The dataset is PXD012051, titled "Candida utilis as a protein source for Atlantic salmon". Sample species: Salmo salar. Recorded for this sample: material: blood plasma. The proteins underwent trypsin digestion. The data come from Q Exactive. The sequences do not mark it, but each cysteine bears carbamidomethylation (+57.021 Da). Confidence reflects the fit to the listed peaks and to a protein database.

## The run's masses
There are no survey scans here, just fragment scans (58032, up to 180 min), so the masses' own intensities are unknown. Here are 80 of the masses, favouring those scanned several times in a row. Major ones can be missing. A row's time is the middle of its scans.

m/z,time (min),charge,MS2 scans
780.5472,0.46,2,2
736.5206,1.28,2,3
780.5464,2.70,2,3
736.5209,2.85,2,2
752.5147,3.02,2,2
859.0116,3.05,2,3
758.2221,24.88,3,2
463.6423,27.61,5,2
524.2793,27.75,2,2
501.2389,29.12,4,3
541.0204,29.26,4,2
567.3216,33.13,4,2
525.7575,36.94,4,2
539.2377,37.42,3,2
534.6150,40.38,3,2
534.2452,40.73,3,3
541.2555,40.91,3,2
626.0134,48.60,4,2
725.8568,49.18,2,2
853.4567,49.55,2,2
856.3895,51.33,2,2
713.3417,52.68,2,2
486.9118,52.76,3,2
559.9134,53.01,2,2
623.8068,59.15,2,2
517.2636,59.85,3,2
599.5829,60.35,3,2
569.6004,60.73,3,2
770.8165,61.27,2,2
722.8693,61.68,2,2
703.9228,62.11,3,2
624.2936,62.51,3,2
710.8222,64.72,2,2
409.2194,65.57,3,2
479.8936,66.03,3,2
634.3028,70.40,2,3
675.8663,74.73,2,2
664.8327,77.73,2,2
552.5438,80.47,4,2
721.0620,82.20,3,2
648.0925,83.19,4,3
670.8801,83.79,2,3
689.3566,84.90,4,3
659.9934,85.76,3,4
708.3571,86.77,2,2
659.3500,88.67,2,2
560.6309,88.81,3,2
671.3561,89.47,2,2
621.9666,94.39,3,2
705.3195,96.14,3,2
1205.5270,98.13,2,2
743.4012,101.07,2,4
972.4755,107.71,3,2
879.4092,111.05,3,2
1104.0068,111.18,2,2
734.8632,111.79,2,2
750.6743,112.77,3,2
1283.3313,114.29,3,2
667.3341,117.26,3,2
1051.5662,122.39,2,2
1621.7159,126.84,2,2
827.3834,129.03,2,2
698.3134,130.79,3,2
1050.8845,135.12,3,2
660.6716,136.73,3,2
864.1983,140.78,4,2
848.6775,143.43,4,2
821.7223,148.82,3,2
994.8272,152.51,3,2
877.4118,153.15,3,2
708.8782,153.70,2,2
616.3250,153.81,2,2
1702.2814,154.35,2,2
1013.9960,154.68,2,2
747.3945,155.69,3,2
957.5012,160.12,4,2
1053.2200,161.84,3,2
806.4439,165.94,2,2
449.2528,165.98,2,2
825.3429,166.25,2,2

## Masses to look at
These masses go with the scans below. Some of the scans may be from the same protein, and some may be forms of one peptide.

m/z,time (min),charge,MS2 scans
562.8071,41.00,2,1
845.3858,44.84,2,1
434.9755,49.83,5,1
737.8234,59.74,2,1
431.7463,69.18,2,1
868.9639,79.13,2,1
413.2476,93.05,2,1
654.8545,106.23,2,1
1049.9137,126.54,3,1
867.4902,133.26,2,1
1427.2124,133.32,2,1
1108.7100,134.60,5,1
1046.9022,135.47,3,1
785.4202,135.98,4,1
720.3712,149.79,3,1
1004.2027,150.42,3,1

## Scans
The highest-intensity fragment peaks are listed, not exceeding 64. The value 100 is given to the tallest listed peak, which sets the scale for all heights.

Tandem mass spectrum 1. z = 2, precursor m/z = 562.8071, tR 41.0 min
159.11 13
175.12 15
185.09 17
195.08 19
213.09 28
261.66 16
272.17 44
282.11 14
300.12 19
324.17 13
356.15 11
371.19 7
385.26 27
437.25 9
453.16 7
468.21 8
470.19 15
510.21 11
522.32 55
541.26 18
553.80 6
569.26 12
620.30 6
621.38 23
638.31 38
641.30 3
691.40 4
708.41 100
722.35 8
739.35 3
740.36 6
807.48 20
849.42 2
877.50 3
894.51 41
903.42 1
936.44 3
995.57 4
Match: ETSVSVHLPR
Conf.: very strong
Labelled peaks: 175.12 y1+, 272.17 y2+, 385.26 y3+, 522.32 y4+, 621.38 y5+, 708.41 y6+, 807.48 y7+, 894.51 y8+, 995.57 y9+, 740.36 b7+, 213.09 b2-H2O+, 300.12 b3-H2O+, 722.35 b7-H2O+, 553.80 parent-H2O++, 324.17 internal-SVH, 437.25 internal-SVHL
Probably co-isolated: NPEEVPDYTPPCHK, charge 3, m/z 561.59; its peaks: 470.19 b4+, 541.26 y4+, 569.26 b5+, 638.31 y5+, 739.35 y6+

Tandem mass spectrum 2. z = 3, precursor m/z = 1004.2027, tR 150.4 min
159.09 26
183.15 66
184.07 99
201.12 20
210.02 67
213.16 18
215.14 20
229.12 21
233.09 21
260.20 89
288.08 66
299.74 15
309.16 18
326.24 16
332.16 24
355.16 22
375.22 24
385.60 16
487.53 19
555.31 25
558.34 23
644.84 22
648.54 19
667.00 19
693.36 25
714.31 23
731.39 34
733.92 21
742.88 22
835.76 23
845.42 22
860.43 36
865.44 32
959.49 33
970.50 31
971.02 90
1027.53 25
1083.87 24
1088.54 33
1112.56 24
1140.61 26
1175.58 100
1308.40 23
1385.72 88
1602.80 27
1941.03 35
Match: GDDITMVLILPLKDTPLSEVEENLDLK
Conf.: very strong
Labelled peaks: 260.20 y2+, 375.22 y3+, 731.39 y6+, 860.43 y7+, 959.49 y8+, 1088.54 y9+, 1175.58 y10+, 644.84 y11++, 1385.72 y12+, 693.36 y12++, 865.44 y15++, 970.50 y17++, 288.08 b3+, 845.42 b8+, 1140.61 b21++, 714.31 b7-H2O+, 201.12 internal-LS, 213.16 internal-VL, 215.14 internal-IT, 229.12 internal-DI, 233.09 internal-TM, 326.24 internal-VLI, 332.16 internal-TMV, 555.31 internal-PLKDT

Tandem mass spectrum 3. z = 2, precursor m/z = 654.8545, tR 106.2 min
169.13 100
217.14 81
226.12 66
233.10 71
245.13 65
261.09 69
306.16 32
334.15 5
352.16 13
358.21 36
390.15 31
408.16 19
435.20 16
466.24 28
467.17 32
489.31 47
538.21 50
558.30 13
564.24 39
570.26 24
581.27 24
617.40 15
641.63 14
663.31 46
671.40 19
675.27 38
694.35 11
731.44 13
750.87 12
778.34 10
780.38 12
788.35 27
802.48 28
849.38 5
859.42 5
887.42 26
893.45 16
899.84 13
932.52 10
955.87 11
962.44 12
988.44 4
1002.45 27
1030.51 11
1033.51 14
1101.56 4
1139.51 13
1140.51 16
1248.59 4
Match: EMFVANKPFLL
Conf.: very strong
Labelled peaks: 489.31 y4+, 617.40 y5+, 731.44 y6+, 802.48 y7+, 261.09 b2+, 408.16 b3+, 390.15 b3-H2O+, 233.10 a2+, 358.21 internal-PFL

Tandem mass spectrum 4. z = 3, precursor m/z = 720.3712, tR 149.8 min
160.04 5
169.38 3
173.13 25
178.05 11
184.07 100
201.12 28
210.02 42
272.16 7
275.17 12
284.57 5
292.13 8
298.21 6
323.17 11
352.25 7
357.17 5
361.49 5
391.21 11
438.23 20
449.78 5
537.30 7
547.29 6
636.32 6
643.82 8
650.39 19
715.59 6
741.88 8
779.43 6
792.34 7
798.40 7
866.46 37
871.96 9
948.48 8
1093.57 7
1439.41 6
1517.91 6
Match: SLAFNEIYQNISELVYGAK
Conf.: very strong
Labelled peaks: 275.17 y3+, 438.23 y4+, 537.30 y5+, 650.39 y6+, 779.43 y7+, 866.46 y8+, 1093.57 y10+, 547.29 y10++, 201.12 b2+, 272.16 b3+, 173.13 a2+, 292.13 internal-YGA, 357.17 internal-NEI

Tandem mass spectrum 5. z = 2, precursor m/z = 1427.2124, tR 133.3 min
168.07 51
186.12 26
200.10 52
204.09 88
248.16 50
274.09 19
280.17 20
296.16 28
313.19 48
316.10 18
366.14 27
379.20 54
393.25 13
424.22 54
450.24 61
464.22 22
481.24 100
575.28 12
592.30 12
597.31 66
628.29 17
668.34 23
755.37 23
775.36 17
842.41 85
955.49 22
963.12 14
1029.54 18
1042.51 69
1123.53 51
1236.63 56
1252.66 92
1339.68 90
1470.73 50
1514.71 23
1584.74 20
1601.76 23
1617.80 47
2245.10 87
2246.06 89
Match: [Gln->pyro-Glu]-QLAQGKPSESNIFMSPISISSAFAMTK
Conf.: very strong
Labelled peaks: 248.16 y2+, 379.20 y3+, 450.24 y4+, 597.31 y5+, 668.34 y6+, 755.37 y7+, 842.41 y8+, 955.49 y9+, 1042.51 y10+, 1252.66 y12+, 1339.68 y13+, 1470.73 y14+, 1617.80 y15+, 2245.10 y21+, 296.16 b3+, 424.22 b4+, 481.24 b5+, 1123.53 b11+, 1236.63 b12+, 1601.76 b15+, 464.22 b5-NH3+, 592.30 b6-NH3+, 1584.74 b15-NH3+, 186.12 internal-GK, 200.10 internal-AQ, 313.19 internal-LAQ, 628.29 internal-PSESNI

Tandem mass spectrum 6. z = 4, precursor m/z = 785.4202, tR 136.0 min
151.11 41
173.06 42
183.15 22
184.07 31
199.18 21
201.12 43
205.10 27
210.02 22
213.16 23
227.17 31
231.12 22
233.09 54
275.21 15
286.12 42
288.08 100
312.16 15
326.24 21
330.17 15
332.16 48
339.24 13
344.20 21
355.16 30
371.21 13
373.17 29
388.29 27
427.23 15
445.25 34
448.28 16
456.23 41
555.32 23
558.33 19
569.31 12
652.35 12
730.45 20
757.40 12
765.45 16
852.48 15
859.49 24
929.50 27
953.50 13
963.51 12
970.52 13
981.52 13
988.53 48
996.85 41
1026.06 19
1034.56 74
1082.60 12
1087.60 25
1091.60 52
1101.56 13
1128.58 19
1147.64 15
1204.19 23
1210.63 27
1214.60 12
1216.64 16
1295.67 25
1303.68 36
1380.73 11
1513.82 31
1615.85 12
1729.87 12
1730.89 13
Relative to scan 2, the neutral mass is about 128.07 Da heavier. Recurring here: that scan's b3+. Moved by the same mass, divided by the ion's charge: that scan's y12+ to 1513.82 (y13+ here), y12++ to 757.40 (y13++ here).
Match: GDDITMVLILPLKDTPLSEVEENLDLKK
Conf.: strong
Labelled peaks: 275.21 y2+, 388.29 y3+, 730.45 y6+, 859.49 y7+, 988.53 y8+, 1087.60 y9+, 1216.64 y10+, 1303.68 y11+, 652.35 y11++, 1513.82 y13+, 757.40 y13++, 1729.87 y15+, 929.50 y16++, 1034.56 y18++, 1147.64 y20++, 765.45 y20+++, 1204.19 y21++, 173.06 b2+, 288.08 b3+, 970.52 y8-H2O+, 1026.06 y18-NH3++, 1082.60 y19-NH3++, 953.50 b18-NH3++, 312.16 internal-DIT-H2O, 326.24 internal-VLI, 330.17 internal-DIT, 332.16 internal-TMV, 339.24 internal-PLK, 344.20 internal-MVL, 445.25 internal-ITMV, 555.32 internal-PLKDT

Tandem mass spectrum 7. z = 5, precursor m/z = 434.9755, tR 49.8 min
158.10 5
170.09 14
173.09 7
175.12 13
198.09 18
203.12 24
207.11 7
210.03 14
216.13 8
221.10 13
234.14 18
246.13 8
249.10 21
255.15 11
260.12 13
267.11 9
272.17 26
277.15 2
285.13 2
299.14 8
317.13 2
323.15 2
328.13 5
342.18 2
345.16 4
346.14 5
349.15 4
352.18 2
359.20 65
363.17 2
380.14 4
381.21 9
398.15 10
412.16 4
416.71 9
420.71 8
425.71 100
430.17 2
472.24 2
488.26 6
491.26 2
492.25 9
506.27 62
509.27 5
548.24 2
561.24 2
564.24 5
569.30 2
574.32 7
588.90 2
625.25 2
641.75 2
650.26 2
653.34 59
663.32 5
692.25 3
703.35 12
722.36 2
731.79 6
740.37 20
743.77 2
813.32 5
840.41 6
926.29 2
Match: unassigned

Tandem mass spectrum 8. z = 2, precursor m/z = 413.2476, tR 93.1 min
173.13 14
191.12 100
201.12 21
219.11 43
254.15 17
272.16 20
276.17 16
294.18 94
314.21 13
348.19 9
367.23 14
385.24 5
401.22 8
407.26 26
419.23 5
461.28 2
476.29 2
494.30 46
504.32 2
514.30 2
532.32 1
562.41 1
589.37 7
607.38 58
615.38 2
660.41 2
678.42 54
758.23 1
Match: FALSLFK
Conf.: very strong
Labelled peaks: 294.18 y2+, 407.26 y3+, 494.30 y4+, 607.38 y5+, 678.42 y6+, 219.11 b2+, 419.23 b4+, 532.32 b5+, 276.17 y2-H2O+, 476.29 y4-H2O+, 589.37 y5-H2O+, 660.41 y6-H2O+, 401.22 b4-H2O+, 514.30 b5-H2O+, 191.12 a2+, 504.32 a5+, 173.13 internal-LS-CO, 201.12 internal-LS, 254.15 internal-ALS-H2O, 272.16 internal-ALS, 314.21 internal-LSL, 348.19 internal-SLF, 385.24 internal-ALSL, 461.28 internal-LSLF

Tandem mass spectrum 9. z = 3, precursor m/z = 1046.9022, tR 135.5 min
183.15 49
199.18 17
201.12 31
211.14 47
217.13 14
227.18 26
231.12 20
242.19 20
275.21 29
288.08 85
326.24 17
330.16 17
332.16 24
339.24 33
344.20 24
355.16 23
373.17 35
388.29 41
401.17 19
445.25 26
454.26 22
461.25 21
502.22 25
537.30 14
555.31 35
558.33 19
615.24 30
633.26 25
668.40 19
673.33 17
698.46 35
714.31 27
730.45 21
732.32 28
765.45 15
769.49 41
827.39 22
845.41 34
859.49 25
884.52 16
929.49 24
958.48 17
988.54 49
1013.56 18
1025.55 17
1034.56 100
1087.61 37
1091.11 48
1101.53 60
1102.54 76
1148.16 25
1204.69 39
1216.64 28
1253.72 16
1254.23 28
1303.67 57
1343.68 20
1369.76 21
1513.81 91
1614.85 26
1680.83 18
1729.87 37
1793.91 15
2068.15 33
The same neutral mass as scan 6, in a different charge state. The peaks in common include scan 6's y8+, y9+, y10+, y11+, y13+, y15+, y16++ and y18++.
Match: GDDITMVLILPLKDTPLSEVEENLDLKK
Conf.: very strong
Labelled peaks: 275.21 y2+, 388.29 y3+, 730.45 y6+, 859.49 y7+, 988.54 y8+, 1087.61 y9+, 1216.64 y10+, 1303.67 y11+, 1513.81 y13+, 1614.85 y14+, 1729.87 y15+, 929.49 y16++, 2068.15 y18+, 1034.56 y18++, 1091.11 y19++, 1253.72 y22++, 1369.76 y24++, 288.08 b3+, 401.17 b4+, 502.22 b5+, 633.26 b6+, 732.32 b7+, 845.41 b8+, 958.48 b9+, 1025.55 y18-H2O++, 615.24 b6-H2O+, 714.31 b7-H2O+, 827.39 b8-H2O+, 373.17 a4+, 183.15 internal-LP-CO, 199.18 internal-LI-CO, 201.12 internal-LS, 211.14 internal-LP, 227.18 internal-LI, 231.12 internal-MV, 242.19 internal-LK, 326.24 internal-VLI, 330.16 internal-DIT, 332.16 internal-TMV, 339.24 internal-PLK, 344.20 internal-MVL, 445.25 internal-ITMV, 454.26 internal-PLKD, 555.31 internal-PLKDT

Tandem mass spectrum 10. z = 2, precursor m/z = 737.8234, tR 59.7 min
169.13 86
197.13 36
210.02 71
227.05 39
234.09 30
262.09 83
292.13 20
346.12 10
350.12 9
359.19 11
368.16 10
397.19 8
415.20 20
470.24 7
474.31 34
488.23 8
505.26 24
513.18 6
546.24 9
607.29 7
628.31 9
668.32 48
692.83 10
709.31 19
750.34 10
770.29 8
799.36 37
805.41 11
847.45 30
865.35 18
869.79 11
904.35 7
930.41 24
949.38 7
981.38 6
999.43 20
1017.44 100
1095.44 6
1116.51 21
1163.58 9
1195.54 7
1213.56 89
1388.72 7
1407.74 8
Match: TCPVSMMYQETK
Conf.: very strong
Labelled peaks: 505.26 y4+, 668.32 y5+, 799.36 y6+, 930.41 y7+, 1017.44 y8+, 1116.51 y9+, 1213.56 y10+, 607.29 y10++, 262.09 b2+, 359.19 y3-H2O+, 488.23 y4-NH3+, 999.43 y8-H2O+, 1195.54 y10-H2O+, 234.09 a2+, 169.13 internal-PV-CO, 197.13 internal-PV, 292.13 internal-YQ, 350.12 internal-SMM, 415.20 internal-PVSM, 513.18 internal-SMMY, 546.24 internal-PVSMM, 709.31 internal-PVSMMY

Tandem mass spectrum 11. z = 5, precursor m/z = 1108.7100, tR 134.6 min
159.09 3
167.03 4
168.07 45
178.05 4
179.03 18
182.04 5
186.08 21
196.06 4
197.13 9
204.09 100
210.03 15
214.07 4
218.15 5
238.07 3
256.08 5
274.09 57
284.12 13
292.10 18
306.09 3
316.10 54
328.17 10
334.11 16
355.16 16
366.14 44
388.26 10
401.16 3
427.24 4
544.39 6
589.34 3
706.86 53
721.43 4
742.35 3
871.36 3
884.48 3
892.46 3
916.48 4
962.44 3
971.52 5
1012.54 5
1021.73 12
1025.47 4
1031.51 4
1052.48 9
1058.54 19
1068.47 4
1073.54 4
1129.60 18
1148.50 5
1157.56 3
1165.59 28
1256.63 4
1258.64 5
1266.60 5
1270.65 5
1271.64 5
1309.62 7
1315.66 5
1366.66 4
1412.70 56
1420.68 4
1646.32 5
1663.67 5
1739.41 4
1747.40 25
Match: none found

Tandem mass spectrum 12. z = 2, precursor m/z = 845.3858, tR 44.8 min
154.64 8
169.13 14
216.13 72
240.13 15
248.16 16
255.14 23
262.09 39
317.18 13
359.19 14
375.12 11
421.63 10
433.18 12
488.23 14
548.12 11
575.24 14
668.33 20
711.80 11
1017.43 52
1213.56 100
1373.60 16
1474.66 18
Against scan 10, the neutral mass is about 215.12 Da heavier. The peaks in common include scan 10's y5+, y8+ and y10+.
Match: SKTCPVSMMYQETK
Conf.: strong
Labelled peaks: 248.16 y2+, 668.33 y5+, 1017.43 y8+, 1213.56 y10+, 1373.60 y11+, 1474.66 y12+, 216.13 b2+, 317.18 b3+, 359.19 y3-H2O+, 488.23 y4-NH3+, 262.09 internal-TC

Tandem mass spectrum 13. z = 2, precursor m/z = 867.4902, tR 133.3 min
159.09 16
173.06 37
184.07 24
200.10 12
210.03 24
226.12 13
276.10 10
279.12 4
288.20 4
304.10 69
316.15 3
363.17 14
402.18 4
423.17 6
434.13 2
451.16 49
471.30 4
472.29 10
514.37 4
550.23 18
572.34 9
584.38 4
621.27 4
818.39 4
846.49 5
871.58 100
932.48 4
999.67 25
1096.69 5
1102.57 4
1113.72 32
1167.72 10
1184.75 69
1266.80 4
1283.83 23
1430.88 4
Match: [Carbamyl]-EMFVANKPFLLLIR
Conf.: strong
Labelled peaks: 288.20 y2+, 514.37 y4+, 871.58 y7+, 999.67 y8+, 1113.72 y9+, 1184.75 y10+, 1283.83 y11+, 1430.88 y12+, 173.06 b1+, 304.10 b2+, 451.16 b3+, 550.23 b4+, 621.27 b5+, 1096.69 y9-NH3+, 1167.72 y10-NH3+, 1266.80 y11-NH3+, 276.10 a2+, 423.17 a3+, 279.12 internal-MF, 471.30 internal-PFLL, 584.38 internal-PFLLL

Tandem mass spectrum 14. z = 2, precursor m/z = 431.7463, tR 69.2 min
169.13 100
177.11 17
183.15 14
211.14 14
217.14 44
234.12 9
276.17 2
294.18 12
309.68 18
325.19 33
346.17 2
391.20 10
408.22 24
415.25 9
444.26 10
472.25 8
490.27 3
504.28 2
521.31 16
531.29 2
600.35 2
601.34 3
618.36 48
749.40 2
Match: LMPLNFK
Conf.: very strong
Labelled peaks: 294.18 y2+, 408.22 y3+, 521.31 y4+, 618.36 y5+, 309.68 y5++, 749.40 y6+, 276.17 y2-H2O+, 391.20 y3-NH3+, 504.28 y4-NH3+, 601.34 y5-NH3+, 217.14 a2+, 183.15 internal-PL-CO, 211.14 internal-PL, 325.19 internal-PLN, 472.25 internal-PLNF

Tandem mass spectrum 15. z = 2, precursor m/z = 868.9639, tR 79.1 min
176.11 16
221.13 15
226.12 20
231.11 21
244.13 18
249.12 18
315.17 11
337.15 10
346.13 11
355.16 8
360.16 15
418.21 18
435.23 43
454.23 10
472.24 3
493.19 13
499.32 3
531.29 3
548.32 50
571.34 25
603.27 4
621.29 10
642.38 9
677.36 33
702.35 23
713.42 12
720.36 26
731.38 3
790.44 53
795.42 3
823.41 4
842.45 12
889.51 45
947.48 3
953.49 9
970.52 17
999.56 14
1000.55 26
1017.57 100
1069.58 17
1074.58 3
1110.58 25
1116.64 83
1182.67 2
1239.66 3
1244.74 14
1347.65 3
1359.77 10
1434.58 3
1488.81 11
Match: FTEDKVQVLELPYR
Conf.: very strong
Labelled peaks: 435.23 y3+, 548.32 y4+, 677.36 y5+, 790.44 y6+, 889.51 y7+, 1017.57 y8+, 1116.64 y9+, 1244.74 y10+, 1359.77 y11+, 1488.81 y12+, 795.42 y13++, 249.12 b2+, 493.19 b4+, 621.29 b5+, 720.36 b6+, 947.48 b8+, 418.21 y3-NH3+, 531.29 y4-NH3+, 999.56 y8-H2O+, 1000.55 y8-NH3+, 231.11 b2-H2O+, 360.16 b3-H2O+, 603.27 b5-H2O+, 702.35 b6-H2O+, 221.13 a2+, 244.13 internal-DK, 346.13 internal-TED, 472.24 internal-EDKV

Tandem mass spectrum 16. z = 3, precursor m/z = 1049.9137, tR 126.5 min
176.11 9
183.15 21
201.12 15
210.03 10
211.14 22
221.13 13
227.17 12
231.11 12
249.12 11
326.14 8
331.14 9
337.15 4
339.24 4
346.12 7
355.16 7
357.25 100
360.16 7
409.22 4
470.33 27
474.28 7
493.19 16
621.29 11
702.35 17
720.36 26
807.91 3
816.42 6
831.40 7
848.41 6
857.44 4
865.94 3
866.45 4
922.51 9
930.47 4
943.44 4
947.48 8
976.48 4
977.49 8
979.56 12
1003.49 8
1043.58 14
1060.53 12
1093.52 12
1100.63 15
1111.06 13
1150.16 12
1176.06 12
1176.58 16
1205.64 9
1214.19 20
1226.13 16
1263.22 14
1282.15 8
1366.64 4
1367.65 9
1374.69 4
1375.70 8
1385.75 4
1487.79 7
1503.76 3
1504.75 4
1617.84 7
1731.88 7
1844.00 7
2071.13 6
Match: FTEDKVQVLELPYRGDDITMVLILPLK at M+2
Conf.: very strong
Labelled peaks: 357.25 y3+, 470.33 y4+, 922.51 y16++, 1043.58 y18++, 1263.22 y22++, 249.12 b2+, 493.19 b4+, 621.29 b5+, 720.36 b6+, 848.41 b7+, 947.48 b8+, 1003.49 b17++, 1282.15 b22++, 339.24 y3-H2O+, 231.11 b2-H2O+, 360.16 b3-H2O+, 702.35 b6-H2O+, 221.13 a2+, 183.15 internal-LP-CO, 211.14 internal-LP, 227.17 internal-LI, 346.12 internal-TED

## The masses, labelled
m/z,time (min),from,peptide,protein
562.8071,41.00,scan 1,ETSVSVHLPR,antithrombin
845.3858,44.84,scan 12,SKTCPVSMMYQETK,antithrombin
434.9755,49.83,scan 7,unassigned,-
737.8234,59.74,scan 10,TCPVSMMYQETK,antithrombin
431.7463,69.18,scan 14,LMPLNFK,antithrombin
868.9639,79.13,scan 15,FTEDKVQVLELPYR,antithrombin
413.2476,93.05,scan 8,FALSLFK,antithrombin
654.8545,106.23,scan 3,EMFVANKPFLL,antithrombin
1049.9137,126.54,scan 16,FTEDKVQVLELPYRGDDITMVLILPLK at M+2,antithrombin
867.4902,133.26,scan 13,[Carbamyl]-EMFVANKPFLLLIR,antithrombin
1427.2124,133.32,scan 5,[Gln->pyro-Glu]-QLAQGKPSESNIFMSPISISSAFAMTK,antithrombin
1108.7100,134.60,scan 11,unassigned,-
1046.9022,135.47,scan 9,GDDITMVLILPLKDTPLSEVEENLDLKK,antithrombin
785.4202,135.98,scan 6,GDDITMVLILPLKDTPLSEVEENLDLKK,antithrombin
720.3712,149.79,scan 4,SLAFNEIYQNISELVYGAK,antithrombin
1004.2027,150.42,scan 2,GDDITMVLILPLKDTPLSEVEENLDLK,antithrombin

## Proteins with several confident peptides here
- Scans 1, 2, 3, 4, 5, 6, 8, 9, 10, 12, 13, 14, 15 and 16: 13 peptides of Antithrombin-III (antithrombin, Q9PTA8). These scans cover residues 77-110, 170-195, 263-276, 282-323, 333-342 and 420-433 of its 452 residues.